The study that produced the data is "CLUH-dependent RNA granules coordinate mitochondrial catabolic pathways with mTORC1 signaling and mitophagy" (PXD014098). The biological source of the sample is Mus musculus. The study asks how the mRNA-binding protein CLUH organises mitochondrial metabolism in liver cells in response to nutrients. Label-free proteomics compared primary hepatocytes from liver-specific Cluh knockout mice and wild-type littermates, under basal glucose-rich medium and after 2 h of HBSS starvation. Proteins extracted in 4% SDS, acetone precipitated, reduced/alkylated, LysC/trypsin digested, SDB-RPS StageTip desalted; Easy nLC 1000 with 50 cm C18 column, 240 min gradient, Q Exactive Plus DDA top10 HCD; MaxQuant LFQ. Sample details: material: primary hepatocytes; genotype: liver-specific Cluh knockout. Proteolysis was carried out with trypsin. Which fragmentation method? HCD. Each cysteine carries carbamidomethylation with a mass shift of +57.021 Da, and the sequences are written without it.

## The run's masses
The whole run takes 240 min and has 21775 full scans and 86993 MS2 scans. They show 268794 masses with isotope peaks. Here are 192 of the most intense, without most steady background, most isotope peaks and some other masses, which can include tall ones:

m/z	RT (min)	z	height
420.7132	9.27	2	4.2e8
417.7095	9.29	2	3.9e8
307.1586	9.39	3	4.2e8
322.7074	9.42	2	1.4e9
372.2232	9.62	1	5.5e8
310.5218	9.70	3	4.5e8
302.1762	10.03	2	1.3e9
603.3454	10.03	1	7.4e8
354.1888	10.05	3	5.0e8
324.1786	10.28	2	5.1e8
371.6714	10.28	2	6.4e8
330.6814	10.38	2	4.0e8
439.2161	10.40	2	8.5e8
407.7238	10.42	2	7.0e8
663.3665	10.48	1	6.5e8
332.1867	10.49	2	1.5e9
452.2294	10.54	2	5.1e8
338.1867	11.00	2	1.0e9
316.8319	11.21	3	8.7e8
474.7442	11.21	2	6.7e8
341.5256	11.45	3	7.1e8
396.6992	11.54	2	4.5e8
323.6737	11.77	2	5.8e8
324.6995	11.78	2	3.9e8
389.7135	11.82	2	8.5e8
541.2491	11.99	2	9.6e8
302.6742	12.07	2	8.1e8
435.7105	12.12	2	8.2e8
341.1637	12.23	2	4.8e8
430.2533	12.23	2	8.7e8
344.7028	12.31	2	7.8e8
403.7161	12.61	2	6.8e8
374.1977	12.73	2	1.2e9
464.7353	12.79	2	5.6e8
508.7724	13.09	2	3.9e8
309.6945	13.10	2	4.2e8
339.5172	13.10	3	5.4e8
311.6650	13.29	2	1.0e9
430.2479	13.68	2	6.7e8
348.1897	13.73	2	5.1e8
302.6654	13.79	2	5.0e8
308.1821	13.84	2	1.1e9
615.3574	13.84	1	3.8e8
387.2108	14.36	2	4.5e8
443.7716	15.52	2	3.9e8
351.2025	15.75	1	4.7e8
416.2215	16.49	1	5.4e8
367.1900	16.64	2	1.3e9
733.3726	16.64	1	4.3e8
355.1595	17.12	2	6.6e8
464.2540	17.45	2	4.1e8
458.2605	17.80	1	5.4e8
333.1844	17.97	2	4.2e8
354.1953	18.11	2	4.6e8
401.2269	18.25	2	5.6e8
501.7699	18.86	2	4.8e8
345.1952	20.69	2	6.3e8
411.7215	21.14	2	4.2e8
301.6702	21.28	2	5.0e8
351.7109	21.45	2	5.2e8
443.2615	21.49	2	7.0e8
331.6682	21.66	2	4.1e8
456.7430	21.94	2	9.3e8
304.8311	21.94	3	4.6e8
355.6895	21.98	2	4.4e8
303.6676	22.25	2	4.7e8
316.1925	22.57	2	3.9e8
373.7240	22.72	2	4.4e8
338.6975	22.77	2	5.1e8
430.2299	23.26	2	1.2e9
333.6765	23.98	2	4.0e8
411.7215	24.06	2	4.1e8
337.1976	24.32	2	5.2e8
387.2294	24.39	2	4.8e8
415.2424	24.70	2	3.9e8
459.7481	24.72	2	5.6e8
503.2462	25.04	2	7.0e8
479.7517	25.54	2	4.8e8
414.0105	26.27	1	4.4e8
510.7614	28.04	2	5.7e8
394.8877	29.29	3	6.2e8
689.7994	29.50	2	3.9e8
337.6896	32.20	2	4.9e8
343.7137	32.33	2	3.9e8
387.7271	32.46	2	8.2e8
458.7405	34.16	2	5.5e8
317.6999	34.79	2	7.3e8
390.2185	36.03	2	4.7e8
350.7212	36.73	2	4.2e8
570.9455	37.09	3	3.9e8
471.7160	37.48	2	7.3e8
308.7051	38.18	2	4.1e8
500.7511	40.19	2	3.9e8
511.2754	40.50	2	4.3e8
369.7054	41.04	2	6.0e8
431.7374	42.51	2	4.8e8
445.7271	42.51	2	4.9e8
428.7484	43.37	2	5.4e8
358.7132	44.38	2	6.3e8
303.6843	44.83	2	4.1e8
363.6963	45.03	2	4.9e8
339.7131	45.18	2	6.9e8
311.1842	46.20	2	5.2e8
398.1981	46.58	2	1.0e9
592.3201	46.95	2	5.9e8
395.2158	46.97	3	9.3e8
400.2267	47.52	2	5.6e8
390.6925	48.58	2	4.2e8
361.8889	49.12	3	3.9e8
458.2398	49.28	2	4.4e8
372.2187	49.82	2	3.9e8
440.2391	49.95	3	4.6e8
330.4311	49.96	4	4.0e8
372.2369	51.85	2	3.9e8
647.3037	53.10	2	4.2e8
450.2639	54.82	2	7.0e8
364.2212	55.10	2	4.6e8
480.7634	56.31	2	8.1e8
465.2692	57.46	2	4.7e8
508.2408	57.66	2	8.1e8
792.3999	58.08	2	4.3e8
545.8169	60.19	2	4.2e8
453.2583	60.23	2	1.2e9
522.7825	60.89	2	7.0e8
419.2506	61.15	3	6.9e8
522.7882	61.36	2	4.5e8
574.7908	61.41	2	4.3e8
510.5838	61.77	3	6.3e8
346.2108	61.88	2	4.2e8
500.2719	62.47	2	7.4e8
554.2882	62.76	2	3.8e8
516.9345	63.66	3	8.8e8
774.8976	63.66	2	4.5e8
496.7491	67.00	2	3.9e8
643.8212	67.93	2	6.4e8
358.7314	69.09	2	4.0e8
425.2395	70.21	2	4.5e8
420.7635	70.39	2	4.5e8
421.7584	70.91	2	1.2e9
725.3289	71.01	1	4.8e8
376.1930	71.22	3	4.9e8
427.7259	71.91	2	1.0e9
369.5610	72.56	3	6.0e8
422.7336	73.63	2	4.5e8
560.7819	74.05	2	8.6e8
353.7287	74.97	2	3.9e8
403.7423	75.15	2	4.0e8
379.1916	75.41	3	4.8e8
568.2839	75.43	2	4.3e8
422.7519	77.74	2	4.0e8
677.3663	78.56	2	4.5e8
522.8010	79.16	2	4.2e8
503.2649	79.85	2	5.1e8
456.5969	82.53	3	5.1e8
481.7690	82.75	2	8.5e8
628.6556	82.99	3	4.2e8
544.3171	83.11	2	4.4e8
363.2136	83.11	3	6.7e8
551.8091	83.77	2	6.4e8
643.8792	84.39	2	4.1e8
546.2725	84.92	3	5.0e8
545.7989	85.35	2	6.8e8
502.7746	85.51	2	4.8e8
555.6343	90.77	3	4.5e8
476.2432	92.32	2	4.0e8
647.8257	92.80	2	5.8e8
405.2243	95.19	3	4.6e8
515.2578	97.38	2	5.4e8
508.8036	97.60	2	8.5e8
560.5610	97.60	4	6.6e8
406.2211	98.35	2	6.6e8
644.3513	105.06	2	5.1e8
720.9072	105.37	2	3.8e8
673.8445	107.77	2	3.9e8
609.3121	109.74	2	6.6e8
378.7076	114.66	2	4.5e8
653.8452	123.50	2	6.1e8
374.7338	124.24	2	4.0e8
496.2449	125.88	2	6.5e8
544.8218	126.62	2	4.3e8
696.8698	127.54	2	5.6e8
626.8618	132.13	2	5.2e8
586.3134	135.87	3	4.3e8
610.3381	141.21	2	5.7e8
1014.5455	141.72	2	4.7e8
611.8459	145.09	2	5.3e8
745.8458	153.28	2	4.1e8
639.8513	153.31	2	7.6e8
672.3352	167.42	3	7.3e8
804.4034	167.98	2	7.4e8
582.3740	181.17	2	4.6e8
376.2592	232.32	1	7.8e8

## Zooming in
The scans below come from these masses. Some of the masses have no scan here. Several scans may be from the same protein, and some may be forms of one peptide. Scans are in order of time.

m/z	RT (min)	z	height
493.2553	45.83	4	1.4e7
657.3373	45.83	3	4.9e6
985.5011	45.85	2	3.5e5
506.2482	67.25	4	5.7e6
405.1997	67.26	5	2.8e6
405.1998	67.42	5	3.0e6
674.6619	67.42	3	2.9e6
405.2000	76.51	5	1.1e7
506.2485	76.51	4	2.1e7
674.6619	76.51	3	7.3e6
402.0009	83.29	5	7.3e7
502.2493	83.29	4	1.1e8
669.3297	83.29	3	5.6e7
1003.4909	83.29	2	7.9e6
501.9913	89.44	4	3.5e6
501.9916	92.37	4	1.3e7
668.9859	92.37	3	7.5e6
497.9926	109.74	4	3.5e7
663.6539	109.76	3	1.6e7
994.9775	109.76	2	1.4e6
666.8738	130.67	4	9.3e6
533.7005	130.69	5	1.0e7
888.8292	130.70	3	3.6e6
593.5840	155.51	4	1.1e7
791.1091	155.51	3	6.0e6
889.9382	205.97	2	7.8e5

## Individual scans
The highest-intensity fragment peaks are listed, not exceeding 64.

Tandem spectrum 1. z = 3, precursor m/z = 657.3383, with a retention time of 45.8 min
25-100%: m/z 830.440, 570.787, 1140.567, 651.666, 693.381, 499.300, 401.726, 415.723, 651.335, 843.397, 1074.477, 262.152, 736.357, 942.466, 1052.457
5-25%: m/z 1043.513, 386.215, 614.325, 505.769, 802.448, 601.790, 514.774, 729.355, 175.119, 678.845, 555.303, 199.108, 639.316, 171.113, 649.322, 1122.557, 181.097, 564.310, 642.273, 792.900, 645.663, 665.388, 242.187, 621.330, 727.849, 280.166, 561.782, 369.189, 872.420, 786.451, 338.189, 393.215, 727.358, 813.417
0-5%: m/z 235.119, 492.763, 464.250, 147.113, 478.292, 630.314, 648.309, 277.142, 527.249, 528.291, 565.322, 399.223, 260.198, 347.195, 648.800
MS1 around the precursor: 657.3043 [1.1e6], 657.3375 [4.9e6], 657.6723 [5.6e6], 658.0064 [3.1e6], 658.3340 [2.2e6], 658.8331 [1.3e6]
Peak labels: 175.119 -> y1 +R; 386.215 -> y3 +PN; 499.300 -> y4 +L; 614.325 -> y5 +D; 729.355 -> y6 +D; 843.397 -> y7 +N; 942.466 -> y8 +V; 1043.513 -> y9 +T; 1140.567 -> y10 +P; 570.787 -> y10^2+; 639.316 -> y11^2+ +H; 478.292 -> b4; 565.322 -> b5 +S; 693.381 -> b6 +Q; 347.195 -> b6^2+; 830.440 -> b7 +H; 415.723 -> b7^2+; 464.250 -> b8^2+ +P; 514.774 -> b9^2+ +T; 564.310 -> b10^2+ +V; 621.330 -> b11^2+ +N; 678.845 -> b12^2+ +D; 736.357 -> b13^2+ +D; 792.900 -> b14^2+ +L; 369.189 -> y3-NH3; 1122.557 -> y10-H2O; 561.782 -> y10-H2O^2+; 630.314 -> y11-H2O^2+; 277.142 -> b2-NH3; 338.189 -> b6-H2O^2+; 813.417 -> b7-NH3; 505.769 -> b9-H2O^2+; 555.303 -> b10-H2O^2+; 727.358 -> b13-H2O^2+; 727.849 -> b13-NH3^2+; 665.388 -> a6; 802.448 -> a7; 651.335 -> p-H2O^3+; 651.666 -> p-NH3^3+; 171.113 -> PT-CO internal; 181.097 -> PT-H2O internal; 199.108 -> PT internal; 235.119 -> HP internal; 527.249 -> PTVND internal; 642.273 -> PTVNDD internal
Shortlist:
1) HRALSQHPTVNDDLPNR [99%]

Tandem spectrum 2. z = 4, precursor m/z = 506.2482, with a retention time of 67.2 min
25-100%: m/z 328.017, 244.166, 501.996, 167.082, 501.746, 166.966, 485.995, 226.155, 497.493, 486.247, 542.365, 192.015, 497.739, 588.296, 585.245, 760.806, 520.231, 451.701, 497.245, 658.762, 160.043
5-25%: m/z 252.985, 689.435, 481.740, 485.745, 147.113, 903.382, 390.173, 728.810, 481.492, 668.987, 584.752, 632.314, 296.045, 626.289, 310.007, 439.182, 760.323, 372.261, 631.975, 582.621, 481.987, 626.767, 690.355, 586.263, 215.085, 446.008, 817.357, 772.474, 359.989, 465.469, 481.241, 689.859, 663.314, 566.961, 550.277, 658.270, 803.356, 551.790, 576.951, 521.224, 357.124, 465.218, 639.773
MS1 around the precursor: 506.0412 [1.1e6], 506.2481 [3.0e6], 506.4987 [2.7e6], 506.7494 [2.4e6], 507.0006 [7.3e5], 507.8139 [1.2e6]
Peak labels: 147.113 -> y1 +K; 244.166 -> y2 +P; 372.261 -> y3 +K; 542.365 -> y5 +GL; 689.435 -> y6 +F; 551.790 -> y9^2+ +HEM[Oxidation]; 550.277 -> y13^3+; 588.296 -> y14^3+ +N; 631.975 -> y15^3+ +M; 226.155 -> y2-H2O; 772.474 -> y7-CH4SO; 357.124 -> b3-NH3; 903.382 -> b7-NH3; 451.701 -> b7-H2O^2+; 520.231 -> b8-H2O^2+; 584.752 -> b9-H2O^2+; 585.245 -> b9-NH3^2+; 658.270 -> b10-H2O^2+; 658.762 -> b10-NH3^2+; 760.323 -> b12-H2O^2+; 760.806 -> b12-NH3^2+; 817.357 -> b13-NH3^2+; 501.746 -> p-H2O^4+; 501.996 -> p-NH3^4+; 465.218 -> M[Oxidation]FGL internal; 632.314 -> y15^3+ iso1
Shortlist:
1) QMNQRFDHEM[Oxidation]FGLKPK [99%]

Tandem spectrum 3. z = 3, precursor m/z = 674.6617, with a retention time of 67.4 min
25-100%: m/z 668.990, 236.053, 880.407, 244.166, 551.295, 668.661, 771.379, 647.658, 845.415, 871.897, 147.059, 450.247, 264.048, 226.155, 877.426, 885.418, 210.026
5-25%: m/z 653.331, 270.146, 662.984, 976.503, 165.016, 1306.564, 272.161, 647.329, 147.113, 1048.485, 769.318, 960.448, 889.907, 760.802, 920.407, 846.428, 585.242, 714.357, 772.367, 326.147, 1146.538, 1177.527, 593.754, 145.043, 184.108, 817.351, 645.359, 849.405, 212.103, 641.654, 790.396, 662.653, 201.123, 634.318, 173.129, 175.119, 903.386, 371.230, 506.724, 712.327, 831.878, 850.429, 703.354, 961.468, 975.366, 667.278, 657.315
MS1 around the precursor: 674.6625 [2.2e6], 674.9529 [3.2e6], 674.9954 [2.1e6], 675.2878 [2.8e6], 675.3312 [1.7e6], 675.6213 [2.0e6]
Peak labels: 147.113 -> y1 +K; 244.166 -> y2 +P; 920.407 -> b7; 593.754 -> b9^2+ +HE; 667.278 -> b10^2+ +M[Oxidation]; 769.318 -> b12^2+ +FG; 889.907 -> b14^2+ +LK; 226.155 -> y2-H2O; 903.386 -> b7-NH3; 585.242 -> b9-NH3^2+; 760.802 -> b12-NH3^2+; 817.351 -> b13-NH3^2+; 653.331 -> p-CH4SO^3+; 668.661 -> p-H2O^3+; 668.990 -> p-NH3^3+
Shortlist:
1) QMNQRFDHEM[Oxidation]FGLKPK [90%]

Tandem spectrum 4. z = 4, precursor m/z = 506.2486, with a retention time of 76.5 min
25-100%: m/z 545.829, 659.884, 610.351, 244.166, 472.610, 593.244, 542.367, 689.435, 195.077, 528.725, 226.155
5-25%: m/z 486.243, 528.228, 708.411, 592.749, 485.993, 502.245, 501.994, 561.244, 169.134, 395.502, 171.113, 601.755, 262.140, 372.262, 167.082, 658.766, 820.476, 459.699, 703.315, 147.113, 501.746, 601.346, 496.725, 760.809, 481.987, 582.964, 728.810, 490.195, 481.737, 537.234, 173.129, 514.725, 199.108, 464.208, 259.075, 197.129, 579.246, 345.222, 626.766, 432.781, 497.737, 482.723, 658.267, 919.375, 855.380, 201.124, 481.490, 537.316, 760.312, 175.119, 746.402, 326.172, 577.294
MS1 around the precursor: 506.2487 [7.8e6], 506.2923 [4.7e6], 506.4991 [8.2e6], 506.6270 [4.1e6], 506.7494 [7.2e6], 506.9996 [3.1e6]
Same precursor as scan 2, but 9 min later. A modification may sit on another residue here, which would move the fragments between the two sites. The peaks in common include that scan's y1, y2, y3, y5 and y6.
Peak labels: 147.113 -> y1 +K; 244.166 -> y2 +P; 372.262 -> y3 +K; 542.367 -> y5 +GL; 689.435 -> y6 +F; 345.222 -> y6^2+; 820.476 -> y7 +M; 582.964 -> y14^3+; 537.234 -> b8^2+; 601.755 -> b9^2+ +E; 226.155 -> y2-H2O; 259.075 -> b2-NH3; 919.375 -> b7-NH3; 459.699 -> b7-H2O^2+; 528.228 -> b8-H2O^2+; 528.725 -> b8-NH3^2+; 592.749 -> b9-H2O^2+; 593.244 -> b9-NH3^2+; 658.267 -> b10-H2O^2+; 658.766 -> b10-NH3^2+; 760.312 -> b12-H2O^2+; 760.809 -> b12-NH3^2+; 501.746 -> p-H2O^4+; 501.994 -> p-NH3^4+; 502.245 -> p-NH3^4+ iso1
Shortlist:
1) QM[Oxidation]NQRFDHEMFGLKPK [99%]

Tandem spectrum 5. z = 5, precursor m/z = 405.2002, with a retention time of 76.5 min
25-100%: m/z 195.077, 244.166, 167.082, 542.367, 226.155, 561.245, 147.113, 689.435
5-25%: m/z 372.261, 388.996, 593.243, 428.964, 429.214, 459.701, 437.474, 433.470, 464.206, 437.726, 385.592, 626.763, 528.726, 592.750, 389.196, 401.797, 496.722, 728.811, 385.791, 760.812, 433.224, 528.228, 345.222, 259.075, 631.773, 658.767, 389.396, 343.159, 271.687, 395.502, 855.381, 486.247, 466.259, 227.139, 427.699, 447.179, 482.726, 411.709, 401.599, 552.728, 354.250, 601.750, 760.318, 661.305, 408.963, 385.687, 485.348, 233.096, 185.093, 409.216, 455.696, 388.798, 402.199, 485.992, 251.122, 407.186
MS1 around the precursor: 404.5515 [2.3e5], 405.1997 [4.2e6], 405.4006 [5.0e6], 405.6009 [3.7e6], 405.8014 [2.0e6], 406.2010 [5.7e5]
Same neutral mass as scan 4, in a different charge state and at about the same time. The peaks in common include that scan's b9^2+, y1, y2, y3, y5, y6 and y6^2+.
Peak labels: 147.113 -> y1 +K; 244.166 -> y2 +P; 372.261 -> y3 +K; 485.348 -> y4 +L; 542.367 -> y5 +G; 271.687 -> y5^2+; 689.435 -> y6 +F; 345.222 -> y6^2+; 601.750 -> b9^2+; 226.155 -> y2-H2O; 227.139 -> y2-NH3; 354.250 -> y3-H2O; 466.259 -> y8-H2O^2+; 259.075 -> b2-NH3; 459.701 -> b7-H2O^2+; 528.228 -> b8-H2O^2+; 528.726 -> b8-NH3^2+; 592.750 -> b9-H2O^2+; 593.243 -> b9-NH3^2+; 658.767 -> b10-NH3^2+; 760.318 -> b12-H2O^2+; 760.812 -> b12-NH3^2+; 401.599 -> p-H2O^5+; 401.797 -> p-NH3^5+
Shortlist:
1) QM[Oxidation]NQRFDHEMFGLKPK [85%]

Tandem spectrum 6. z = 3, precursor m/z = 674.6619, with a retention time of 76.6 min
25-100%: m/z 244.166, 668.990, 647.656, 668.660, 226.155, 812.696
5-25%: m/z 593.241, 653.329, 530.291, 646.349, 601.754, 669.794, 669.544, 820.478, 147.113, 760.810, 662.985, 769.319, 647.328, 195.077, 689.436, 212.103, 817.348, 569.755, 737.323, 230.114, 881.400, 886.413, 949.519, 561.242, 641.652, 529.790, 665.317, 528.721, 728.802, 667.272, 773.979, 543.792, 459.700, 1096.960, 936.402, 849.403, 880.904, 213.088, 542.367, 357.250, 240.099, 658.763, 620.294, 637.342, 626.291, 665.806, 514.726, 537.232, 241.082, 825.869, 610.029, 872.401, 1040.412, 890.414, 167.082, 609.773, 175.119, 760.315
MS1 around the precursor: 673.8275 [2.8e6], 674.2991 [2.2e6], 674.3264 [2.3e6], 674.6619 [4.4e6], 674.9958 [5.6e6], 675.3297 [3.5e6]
Same neutral mass as scan 2, at another charge, but 9 min later. A modification may sit on another residue here, which would move the fragments between the two sites. Shared peaks include scan 2's y1, y2, y5 and y6.
Peak labels: 147.113 -> y1 +K; 244.166 -> y2 +P; 542.367 -> y5 +GLK; 689.436 -> y6 +F; 820.478 -> y7 +M; 949.519 -> y8 +E; 543.792 -> y9^2+ +H; 936.402 -> b7; 537.232 -> b8^2+ +H; 601.754 -> b9^2+ +E; 667.272 -> b10^2+ +M; 769.319 -> b12^2+ +FG; 825.869 -> b13^2+ +L; 226.155 -> y2-H2O; 212.103 -> b2-CH4SO; 872.401 -> b7-CH4SO; 459.700 -> b7-H2O^2+; 528.721 -> b8-NH3^2+; 593.241 -> b9-NH3^2+; 658.763 -> b10-NH3^2+; 760.315 -> b12-H2O^2+; 760.810 -> b12-NH3^2+; 817.348 -> b13-NH3^2+; 880.904 -> b14-H2O^2+; 881.400 -> b14-NH3^2+; 653.329 -> p-CH4SO^3+; 668.660 -> p-H2O^3+; 668.990 -> p-NH3^3+
Shortlist:
1) QM[Oxidation]NQRFDHEMFGLKPK [99%]

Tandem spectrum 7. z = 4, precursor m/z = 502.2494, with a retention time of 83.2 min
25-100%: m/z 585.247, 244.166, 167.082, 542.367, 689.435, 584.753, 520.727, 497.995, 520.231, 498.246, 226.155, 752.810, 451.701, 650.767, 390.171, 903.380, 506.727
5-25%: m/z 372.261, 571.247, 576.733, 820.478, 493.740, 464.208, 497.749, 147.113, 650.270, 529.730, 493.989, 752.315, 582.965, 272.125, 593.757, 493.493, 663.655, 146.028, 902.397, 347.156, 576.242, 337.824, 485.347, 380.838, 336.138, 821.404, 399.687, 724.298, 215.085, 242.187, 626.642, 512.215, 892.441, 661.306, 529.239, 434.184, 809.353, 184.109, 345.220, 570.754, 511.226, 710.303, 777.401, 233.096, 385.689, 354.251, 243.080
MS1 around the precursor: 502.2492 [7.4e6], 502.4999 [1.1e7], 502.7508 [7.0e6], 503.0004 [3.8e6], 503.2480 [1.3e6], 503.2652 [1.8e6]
Relative to scan 3, this peptide measures about 15.99 Da lighter. Recurring here: that scan's b9^2+, y1 and y2.
Peak labels: 147.113 -> y1 +K; 244.166 -> y2 +P; 372.261 -> y3 +K; 485.347 -> y4 +L; 542.367 -> y5 +G; 689.435 -> y6 +F; 345.220 -> y6^2+; 820.478 -> y7 +M; 582.965 -> y14^3+; 626.642 -> y15^3+ +M; 529.239 -> b8^2+; 593.757 -> b9^2+ +E; 226.155 -> y2-H2O; 354.251 -> y3-H2O; 243.080 -> b2-NH3; 902.397 -> b7-H2O; 903.380 -> b7-NH3; 451.701 -> b7-H2O^2+; 520.231 -> b8-H2O^2+; 520.727 -> b8-NH3^2+; 584.753 -> b9-H2O^2+; 585.247 -> b9-NH3^2+; 650.270 -> b10-H2O^2+; 650.767 -> b10-NH3^2+; 724.298 -> b11-NH3^2+; 752.315 -> b12-H2O^2+; 752.810 -> b12-NH3^2+; 809.353 -> b13-NH3^2+; 497.749 -> p-H2O^4+; 497.995 -> p-NH3^4+; 242.187 -> LK internal; 336.138 -> MFG internal; 498.246 -> p-NH3^4+ iso1
Shortlist:
1) QMNQRFDHEMFGLKPK [99%]

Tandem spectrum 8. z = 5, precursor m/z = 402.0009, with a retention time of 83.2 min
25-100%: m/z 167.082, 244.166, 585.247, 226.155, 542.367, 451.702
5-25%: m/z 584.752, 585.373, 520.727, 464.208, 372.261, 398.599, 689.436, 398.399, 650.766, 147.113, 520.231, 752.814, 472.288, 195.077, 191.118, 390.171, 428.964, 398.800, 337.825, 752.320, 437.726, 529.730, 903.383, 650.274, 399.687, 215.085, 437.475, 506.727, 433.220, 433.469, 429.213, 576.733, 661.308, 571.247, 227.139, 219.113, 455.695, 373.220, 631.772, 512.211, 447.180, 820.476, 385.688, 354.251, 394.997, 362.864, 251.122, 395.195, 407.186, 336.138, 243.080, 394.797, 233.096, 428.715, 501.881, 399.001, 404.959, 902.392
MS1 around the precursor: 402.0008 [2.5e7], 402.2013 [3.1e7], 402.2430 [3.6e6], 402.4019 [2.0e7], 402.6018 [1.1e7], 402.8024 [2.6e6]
The same neutral mass as scan 7, in a different charge state and at about the same time. Shared peaks include scan 7's y1, y2, y3, y5, y6 and y7.
Peak labels: 147.113 -> y1 +K; 244.166 -> y2 +P; 372.261 -> y3 +K; 542.367 -> y5 +GL; 689.436 -> y6 +F; 820.476 -> y7 +M; 362.864 -> y9^3+ +HE; 226.155 -> y2-H2O; 227.139 -> y2-NH3; 354.251 -> y3-H2O; 243.080 -> b2-NH3; 902.392 -> b7-H2O; 903.383 -> b7-NH3; 451.702 -> b7-H2O^2+; 520.231 -> b8-H2O^2+; 520.727 -> b8-NH3^2+; 584.752 -> b9-H2O^2+; 585.247 -> b9-NH3^2+; 650.274 -> b10-H2O^2+; 650.766 -> b10-NH3^2+; 752.320 -> b12-H2O^2+; 752.814 -> b12-NH3^2+; 398.399 -> p-H2O^5+; 398.599 -> p-NH3^5+; 336.138 -> MFG internal; 398.800 -> p-NH3^5+ iso1; 399.001 -> p-NH3^5+ iso2
Shortlist:
1) QMNQRFDHEMFGLKPK [90%]

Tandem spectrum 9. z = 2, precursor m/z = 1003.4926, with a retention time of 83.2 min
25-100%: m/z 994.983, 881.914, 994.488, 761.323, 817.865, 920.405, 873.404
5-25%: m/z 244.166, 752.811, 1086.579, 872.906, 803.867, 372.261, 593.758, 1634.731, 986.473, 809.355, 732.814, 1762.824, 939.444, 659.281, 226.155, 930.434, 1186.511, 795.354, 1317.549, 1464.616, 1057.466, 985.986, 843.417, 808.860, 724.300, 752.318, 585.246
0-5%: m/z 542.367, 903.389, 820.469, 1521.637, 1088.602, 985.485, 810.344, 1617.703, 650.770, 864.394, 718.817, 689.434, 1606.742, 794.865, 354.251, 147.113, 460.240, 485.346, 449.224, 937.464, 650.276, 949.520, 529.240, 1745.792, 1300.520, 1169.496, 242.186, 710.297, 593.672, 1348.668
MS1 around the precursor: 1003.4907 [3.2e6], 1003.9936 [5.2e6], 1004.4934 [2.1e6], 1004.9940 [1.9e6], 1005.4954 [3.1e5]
Same neutral mass as scan 7, in a different charge state and at about the same time. The peaks in common include that scan's b8^2+, b9^2+, y1, y2, y3, y4, y5 and y6.
Peak labels: 147.113 -> y1 +K; 244.166 -> y2 +P; 372.261 -> y3 +K; 485.346 -> y4 +L; 542.367 -> y5 +G; 689.434 -> y6 +F; 949.520 -> y8 +EM; 1086.579 -> y9 +H; 1348.668 -> y11 +FD; 920.405 -> b7; 1057.466 -> b8 +H; 529.240 -> b8^2+; 1186.511 -> b9 +E; 593.758 -> b9^2+; 1317.549 -> b10 +M; 659.281 -> b10^2+; 1464.616 -> b11 +F; 732.814 -> b11^2+; 1521.637 -> b12 +G; 761.323 -> b12^2+; 1634.731 -> b13 +L; 817.865 -> b13^2+; 1762.824 -> b14 +K; 881.914 -> b14^2+; 930.434 -> b15^2+ +P; 226.155 -> y2-H2O; 354.251 -> y3-H2O; 585.246 -> b9-NH3^2+; 1300.520 -> b10-NH3; 650.276 -> b10-H2O^2+; 650.770 -> b10-NH3^2+; 724.300 -> b11-NH3^2+; 752.318 -> b12-H2O^2+; 752.811 -> b12-NH3^2+; 1617.703 -> b13-NH3; 808.860 -> b13-H2O^2+; 809.355 -> b13-NH3^2+; 1745.792 -> b14-NH3; 872.906 -> b14-H2O^2+; 873.404 -> b14-NH3^2+; 994.488 -> p-H2O^2+; 994.983 -> p-NH3^2+; 242.186 -> LK internal; 449.224 -> MFGL internal
Shortlist:
1) QMNQRFDHEMFGLKPK [99%]

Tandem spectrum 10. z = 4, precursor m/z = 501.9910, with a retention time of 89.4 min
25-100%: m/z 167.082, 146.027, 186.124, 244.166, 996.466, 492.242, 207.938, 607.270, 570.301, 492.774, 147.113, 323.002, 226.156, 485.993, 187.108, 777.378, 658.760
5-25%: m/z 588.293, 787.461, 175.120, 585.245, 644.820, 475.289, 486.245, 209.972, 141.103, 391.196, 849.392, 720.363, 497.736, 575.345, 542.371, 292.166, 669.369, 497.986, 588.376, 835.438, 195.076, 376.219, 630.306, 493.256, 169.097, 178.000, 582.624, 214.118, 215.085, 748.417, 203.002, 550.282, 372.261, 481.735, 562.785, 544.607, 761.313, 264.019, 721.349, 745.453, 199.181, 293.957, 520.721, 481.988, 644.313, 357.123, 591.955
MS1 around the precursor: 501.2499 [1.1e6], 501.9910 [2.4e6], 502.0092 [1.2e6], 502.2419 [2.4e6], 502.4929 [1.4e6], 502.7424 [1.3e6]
Against scan 3, the neutral mass is about 17.03 Da lighter. Shared peaks include that scan's y1 and y2. Moved by the same mass, divided by the ion's charge: that scan's b9^2+ to 585.245, b10^2+ to 658.760.
Peak labels: 147.113 -> y1 +K; 244.166 -> y2 +P; 372.261 -> y3 +K; 542.371 -> y5 +GL; 550.282 -> y13^3+; 588.293 -> y14^3+ +N; 357.123 -> b3 +[Gln->pyro-Glu]-QMN; 520.721 -> b8^2+; 585.245 -> b9^2+ +E; 658.760 -> b10^2+ +M[Oxidation]; 226.156 -> y2-H2O; 215.085 -> a2; 485.993 -> p-CH4SO^4+; 497.736 -> p-NH3^4+; 486.245 -> p-CH4SO^4+ iso1; 497.986 -> p-NH3^4+ iso1
Shortlist:
1) [Gln->pyro-Glu]-QMNQRFDHEM[Oxidation]FGLKPK [99%]

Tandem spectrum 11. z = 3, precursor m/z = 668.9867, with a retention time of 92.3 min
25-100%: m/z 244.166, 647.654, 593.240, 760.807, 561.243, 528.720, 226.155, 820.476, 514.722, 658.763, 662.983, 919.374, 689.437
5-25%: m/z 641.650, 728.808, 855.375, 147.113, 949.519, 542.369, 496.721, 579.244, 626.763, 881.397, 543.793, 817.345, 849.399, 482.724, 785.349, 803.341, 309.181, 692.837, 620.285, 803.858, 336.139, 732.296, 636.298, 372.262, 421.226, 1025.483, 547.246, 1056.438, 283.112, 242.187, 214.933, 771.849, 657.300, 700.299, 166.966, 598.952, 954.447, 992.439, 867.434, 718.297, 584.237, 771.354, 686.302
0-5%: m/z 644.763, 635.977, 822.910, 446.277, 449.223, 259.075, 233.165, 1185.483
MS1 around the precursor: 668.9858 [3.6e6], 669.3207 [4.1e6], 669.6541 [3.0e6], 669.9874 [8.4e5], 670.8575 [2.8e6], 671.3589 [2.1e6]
The same neutral mass as scan 10, at another charge, but 3 min later. A modification may sit on another residue here, which would move the fragments between the two sites. The peaks in common include that scan's b10^2+, y1, y2, y3 and y5.
Peak labels: 147.113 -> y1 +K; 244.166 -> y2 +P; 372.262 -> y3 +K; 542.369 -> y5 +GL; 689.437 -> y6 +F; 820.476 -> y7 +M; 949.519 -> y8 +E; 543.793 -> y9^2+ +H; 259.075 -> b2 +[Gln->pyro-Glu]-QM[Oxidation]; 919.374 -> b7; 1056.438 -> b8 +H; 528.720 -> b8^2+; 1185.483 -> b9 +E; 593.240 -> b9^2+; 658.763 -> b10^2+ +M; 732.296 -> b11^2+ +F; 760.807 -> b12^2+ +G; 817.345 -> b13^2+ +L; 881.397 -> b14^2+ +K; 226.155 -> y2-H2O; 855.375 -> b7-CH4SO; 992.439 -> b8-CH4SO; 584.237 -> b9-H2O^2+; 647.654 -> p-CH4SO^3+; 662.983 -> p-H2O^3+; 242.187 -> LK internal; 336.139 -> MFG internal; 446.277 -> FGLK internal; 449.223 -> MFGL internal
Shortlist:
1) [Gln->pyro-Glu]-QM[Oxidation]NQRFDHEMFGLKPK [99%]

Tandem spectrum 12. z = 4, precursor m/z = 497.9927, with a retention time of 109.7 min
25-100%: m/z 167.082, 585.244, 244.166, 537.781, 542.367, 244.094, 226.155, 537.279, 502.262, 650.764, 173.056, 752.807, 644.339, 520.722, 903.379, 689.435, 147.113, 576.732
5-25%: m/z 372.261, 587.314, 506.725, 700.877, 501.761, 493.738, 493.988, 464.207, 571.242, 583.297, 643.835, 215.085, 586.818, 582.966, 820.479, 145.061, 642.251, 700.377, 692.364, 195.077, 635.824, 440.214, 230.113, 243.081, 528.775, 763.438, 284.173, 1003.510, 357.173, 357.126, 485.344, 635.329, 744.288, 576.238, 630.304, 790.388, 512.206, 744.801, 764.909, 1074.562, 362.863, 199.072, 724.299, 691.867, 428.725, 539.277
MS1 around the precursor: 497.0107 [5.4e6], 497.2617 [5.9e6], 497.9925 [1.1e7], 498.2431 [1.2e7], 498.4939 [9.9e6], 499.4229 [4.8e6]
Compared with scan 10, the neutral mass is about 15.99 Da lighter. The peaks in common include scan 10's b3, b8^2+, b9^2+, y1, y2, y3 and y5. Moved by the same mass, divided by the ion's charge: scan 10's b10^2+ to 650.764, y14^3+ to 582.966.
Peak labels: 147.113 -> y1 +K; 244.166 -> y2 +P; 372.261 -> y3 +K; 485.344 -> y4 +L; 542.367 -> y5 +G; 689.435 -> y6 +F; 820.479 -> y7 +M; 362.863 -> y9^3+ +HE; 502.262 -> y12^3+ +RFD; 582.966 -> y14^3+ +NQ; 243.081 -> b2 +[Gln->pyro-Glu]-QM; 357.126 -> b3 +N; 903.379 -> b7; 520.722 -> b8^2+ +H; 585.244 -> b9^2+ +E; 650.764 -> b10^2+ +M; 724.299 -> b11^2+ +F; 752.807 -> b12^2+ +G; 226.155 -> y2-H2O; 512.206 -> b8-NH3^2+; 576.238 -> b9-H2O^2+; 576.732 -> b9-NH3^2+; 642.251 -> b10-NH3^2+; 215.085 -> a2; 493.738 -> p-NH3^4+; 493.988 -> p-NH3^4+ iso1; 583.297 -> y14^3+ iso1
Shortlist:
1) [Gln->pyro-Glu]-QMNQRFDHEMFGLKPK [99%]

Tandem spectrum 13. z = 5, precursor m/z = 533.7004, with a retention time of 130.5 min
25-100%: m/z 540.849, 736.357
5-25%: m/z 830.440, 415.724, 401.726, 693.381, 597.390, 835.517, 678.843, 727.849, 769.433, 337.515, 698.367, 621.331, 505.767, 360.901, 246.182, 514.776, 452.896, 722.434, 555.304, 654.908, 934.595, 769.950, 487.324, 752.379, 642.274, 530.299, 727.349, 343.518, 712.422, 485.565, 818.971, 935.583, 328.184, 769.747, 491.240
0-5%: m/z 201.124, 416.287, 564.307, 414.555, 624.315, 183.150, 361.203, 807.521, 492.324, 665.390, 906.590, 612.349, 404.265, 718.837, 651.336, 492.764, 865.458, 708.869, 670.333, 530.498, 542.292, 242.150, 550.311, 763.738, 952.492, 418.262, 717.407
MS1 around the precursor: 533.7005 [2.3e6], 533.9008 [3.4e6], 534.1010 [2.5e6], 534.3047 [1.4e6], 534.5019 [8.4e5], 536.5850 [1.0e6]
Compared with scan 1, this peptide measures about 694.47 Da heavier. Recurring here: that scan's b6, b7, b7^2+, b9^2+, b10^2+, b11^2+, b12^2+ and b13^2+.
Peak labels: 246.182 -> y2 +VK; 416.287 -> y4 +GL; 487.324 -> y5 +A; 492.324 -> y9^2+; 540.849 -> y10^2+ +P; 360.901 -> y10^3+; 597.390 -> y11^2+ +L; 654.908 -> y12^2+ +D; 712.422 -> y13^2+ +D; 769.433 -> y14^2+ +N; 818.971 -> y15^2+ +V; 612.349 -> y17^3+ +PT; 693.381 -> b6; 830.440 -> b7 +H; 415.724 -> b7^2+; 514.776 -> b9^2+ +PT; 343.518 -> b9^3+; 564.307 -> b10^2+ +V; 621.331 -> b11^2+ +N; 414.555 -> b11^3+; 678.843 -> b12^2+ +D; 452.896 -> b12^3+; 736.357 -> b13^2+ +D; 491.240 -> b13^3+; 651.336 -> b17^3+; 505.767 -> b9-H2O^2+; 555.304 -> b10-H2O^2+; 670.333 -> b12-NH3^2+; 727.349 -> b13-H2O^2+; 727.849 -> b13-NH3^2+; 665.390 -> a6; 530.299 -> p-NH3^5+; 201.124 -> LS internal; 242.150 -> IAG internal; 642.274 -> PTVNDD internal; 530.498 -> p-NH3^5+ iso1
Shortlist:
1) HRALSQHPTVNDDLPNRIIAGLVK [99%]

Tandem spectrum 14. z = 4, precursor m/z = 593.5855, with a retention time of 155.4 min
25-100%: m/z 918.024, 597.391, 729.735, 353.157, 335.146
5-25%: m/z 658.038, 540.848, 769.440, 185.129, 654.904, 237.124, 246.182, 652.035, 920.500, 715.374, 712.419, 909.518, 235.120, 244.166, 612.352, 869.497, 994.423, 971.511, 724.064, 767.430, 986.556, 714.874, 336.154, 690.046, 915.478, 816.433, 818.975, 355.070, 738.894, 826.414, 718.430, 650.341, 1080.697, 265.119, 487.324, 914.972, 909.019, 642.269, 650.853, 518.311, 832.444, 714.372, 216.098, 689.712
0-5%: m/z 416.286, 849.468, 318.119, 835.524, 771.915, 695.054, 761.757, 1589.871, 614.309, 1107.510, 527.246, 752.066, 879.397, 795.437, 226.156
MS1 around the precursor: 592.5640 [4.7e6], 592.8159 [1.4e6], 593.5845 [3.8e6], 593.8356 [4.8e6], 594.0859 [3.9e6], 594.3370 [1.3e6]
Compared with scan 13, the neutral mass is about 293.15 Da lighter. The peaks in common include that scan's y5, y10^2+, y11^2+, y12^2+, y13^2+, y14^2+, y15^2+ and y17^3+.
Peak labels: 246.182 -> y2 +VK; 416.286 -> y4 +GL; 487.324 -> y5 +A; 244.166 -> y5^2+; 1080.697 -> y10; 540.848 -> y10^2+; 597.391 -> y11^2+ +L; 654.904 -> y12^2+ +D; 712.419 -> y13^2+ +D; 769.440 -> y14^2+ +N; 818.975 -> y15^2+ +V; 869.497 -> y16^2+ +T; 918.024 -> y17^2+ +P; 612.352 -> y17^3+; 986.556 -> y18^2+ +H; 658.038 -> y18^3+; 729.735 -> y20^3+ +SQ; 767.430 -> y21^3+ +L; 185.129 -> b2 +AL; 909.019 -> y17-H2O^2+; 909.518 -> y17-NH3^2+; 816.433 -> b8-H2O; 216.098 -> SQ internal; 235.120 -> HP internal; 335.146 -> SQH-H2O internal; 353.157 -> SQH internal; 527.246 -> PTVND internal
Shortlist:
1) ALSQHPTVNDDLPNRIIAGLVK [99%]

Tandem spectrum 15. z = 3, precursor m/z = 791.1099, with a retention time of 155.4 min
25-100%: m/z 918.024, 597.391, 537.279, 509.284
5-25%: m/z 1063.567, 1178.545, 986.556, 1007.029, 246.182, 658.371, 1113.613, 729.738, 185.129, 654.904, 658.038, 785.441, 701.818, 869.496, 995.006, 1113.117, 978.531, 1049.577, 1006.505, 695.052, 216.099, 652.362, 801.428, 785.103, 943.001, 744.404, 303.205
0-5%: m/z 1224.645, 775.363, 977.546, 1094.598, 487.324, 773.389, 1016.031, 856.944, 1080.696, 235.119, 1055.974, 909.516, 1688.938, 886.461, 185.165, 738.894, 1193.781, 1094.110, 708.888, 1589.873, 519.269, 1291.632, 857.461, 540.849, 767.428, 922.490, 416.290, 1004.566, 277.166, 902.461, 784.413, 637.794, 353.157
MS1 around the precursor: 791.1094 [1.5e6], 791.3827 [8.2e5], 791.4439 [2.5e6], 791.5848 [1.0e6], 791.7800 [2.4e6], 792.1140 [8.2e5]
Same neutral mass as scan 14, in a different charge state and at about the same time. Recurring here: that scan's y10^2+, y11^2+, y12^2+, y16^2+, y17^2+, y18^2+, y20^3+ and y21^3+.
Peak labels: 246.182 -> y2 +VK; 416.290 -> y4 +GL; 487.324 -> y5 +A; 1080.696 -> y10; 540.849 -> y10^2+; 1193.781 -> y11 +L; 597.391 -> y11^2+; 654.904 -> y12^2+ +D; 869.496 -> y16^2+; 918.024 -> y17^2+ +P; 986.556 -> y18^2+ +H; 1094.110 -> y20^2+ +SQ; 729.738 -> y20^3+; 767.428 -> y21^3+ +L; 185.129 -> b2 +AL; 537.279 -> b5 +SQH; 1178.545 -> b11; 1291.632 -> b12 +L; 886.461 -> b16^2+; 943.001 -> b17^2+ +I; 978.531 -> b18^2+ +A; 1007.029 -> b19^2+ +G; 1063.567 -> b20^2+ +L; 1113.117 -> b21^2+ +V; 909.516 -> y17-NH3^2+; 977.546 -> y18-H2O^2+; 519.269 -> b5-H2O; 509.284 -> a5; 785.103 -> p-H2O^3+; 785.441 -> p-NH3^3+; 216.099 -> SQ internal; 235.119 -> HP internal; 353.157 -> SQH internal; 1113.613 -> b21^2+ iso1
Shortlist:
1) ALSQHPTVNDDLPNRIIAGLVK [99%]

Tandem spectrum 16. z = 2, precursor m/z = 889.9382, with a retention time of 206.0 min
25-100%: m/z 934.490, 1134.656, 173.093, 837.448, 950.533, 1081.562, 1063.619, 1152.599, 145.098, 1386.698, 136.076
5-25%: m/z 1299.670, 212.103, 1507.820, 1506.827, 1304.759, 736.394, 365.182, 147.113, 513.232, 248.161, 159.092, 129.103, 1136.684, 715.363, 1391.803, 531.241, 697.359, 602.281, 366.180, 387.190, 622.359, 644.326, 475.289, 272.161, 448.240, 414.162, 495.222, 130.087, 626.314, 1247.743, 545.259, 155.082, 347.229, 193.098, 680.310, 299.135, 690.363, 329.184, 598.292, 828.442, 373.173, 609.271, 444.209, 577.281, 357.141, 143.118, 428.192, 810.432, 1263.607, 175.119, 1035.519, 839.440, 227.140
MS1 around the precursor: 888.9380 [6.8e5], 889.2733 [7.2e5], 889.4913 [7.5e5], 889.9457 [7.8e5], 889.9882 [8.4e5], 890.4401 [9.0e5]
Peak labels: 147.113 -> y1 +K; 448.240 -> y4 +DSV; 577.281 -> y5 +E; 690.363 -> y6 +L; 934.490 -> y8 +PF; 1081.562 -> y9 +F; 1152.599 -> y10 +A; 1299.670 -> y11 +F; 1386.698 -> y12 +S; 173.093 -> b2 +AT; 129.103 -> y1-H2O; 130.087 -> y1-NH3; 155.082 -> b2-H2O; 212.103 -> b3-H2O; 609.271 -> b6-H2O; 680.310 -> b7-H2O; 145.098 -> a2; 366.180 -> FAF internal; 602.281 -> PFLED internal; 136.076 -> imm. Y
Shortlist:
1) ATGYSFAFPFLEDSVK [99%]

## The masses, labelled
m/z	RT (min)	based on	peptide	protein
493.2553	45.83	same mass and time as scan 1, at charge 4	HRALSQHPTVNDDLPNR	Fmo5
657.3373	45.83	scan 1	HRALSQHPTVNDDLPNR	Fmo5
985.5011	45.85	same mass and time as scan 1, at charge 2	HRALSQHPTVNDDLPNR	Fmo5
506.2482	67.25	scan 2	QMNQRFDHEM[Oxidation]FGLKPK	Fmo5
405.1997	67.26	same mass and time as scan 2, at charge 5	QMNQRFDHEM[Oxidation]FGLKPK	Fmo5
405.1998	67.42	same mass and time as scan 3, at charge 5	QMNQRFDHEM[Oxidation]FGLKPK	Fmo5
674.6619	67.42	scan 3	QMNQRFDHEM[Oxidation]FGLKPK	Fmo5
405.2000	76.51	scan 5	QM[Oxidation]NQRFDHEMFGLKPK	Fmo5
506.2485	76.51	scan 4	QM[Oxidation]NQRFDHEMFGLKPK	Fmo5
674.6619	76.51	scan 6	QM[Oxidation]NQRFDHEMFGLKPK	Fmo5
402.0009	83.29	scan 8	QMNQRFDHEMFGLKPK	Fmo5
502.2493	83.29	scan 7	QMNQRFDHEMFGLKPK	Fmo5
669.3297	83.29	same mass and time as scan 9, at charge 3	QMNQRFDHEMFGLKPK	Fmo5
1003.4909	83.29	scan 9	QMNQRFDHEMFGLKPK	Fmo5
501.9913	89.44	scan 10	[Gln->pyro-Glu]-QMNQRFDHEM[Oxidation]FGLKPK	Fmo5
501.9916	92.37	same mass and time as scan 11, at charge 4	[Gln->pyro-Glu]-QM[Oxidation]NQRFDHEMFGLKPK	Fmo5
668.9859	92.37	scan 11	[Gln->pyro-Glu]-QM[Oxidation]NQRFDHEMFGLKPK	Fmo5
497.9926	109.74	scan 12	[Gln->pyro-Glu]-QMNQRFDHEMFGLKPK	Fmo5
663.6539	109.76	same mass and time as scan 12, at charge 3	[Gln->pyro-Glu]-QMNQRFDHEMFGLKPK	Fmo5
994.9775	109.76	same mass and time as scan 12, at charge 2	[Gln->pyro-Glu]-QMNQRFDHEMFGLKPK	Fmo5
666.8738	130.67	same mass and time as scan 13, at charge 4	HRALSQHPTVNDDLPNRIIAGLVK	Fmo5
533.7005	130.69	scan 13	HRALSQHPTVNDDLPNRIIAGLVK	Fmo5
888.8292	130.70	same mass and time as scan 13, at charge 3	HRALSQHPTVNDDLPNRIIAGLVK	Fmo5
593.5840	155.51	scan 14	ALSQHPTVNDDLPNRIIAGLVK	Fmo5
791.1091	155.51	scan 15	ALSQHPTVNDDLPNRIIAGLVK	Fmo5
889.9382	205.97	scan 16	ATGYSFAFPFLEDSVK	Fmo5

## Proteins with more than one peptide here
- Scans 1, 2, 3, 4, 5, 6, 7, 8, 9, 10, 11, 12, 13, 14, 15 and 16: 5 peptides of Flavin-containing monooxygenase 5 (Fmo5, P97872). These scans cover residues 260-299 and 329-344 of its 533 residues.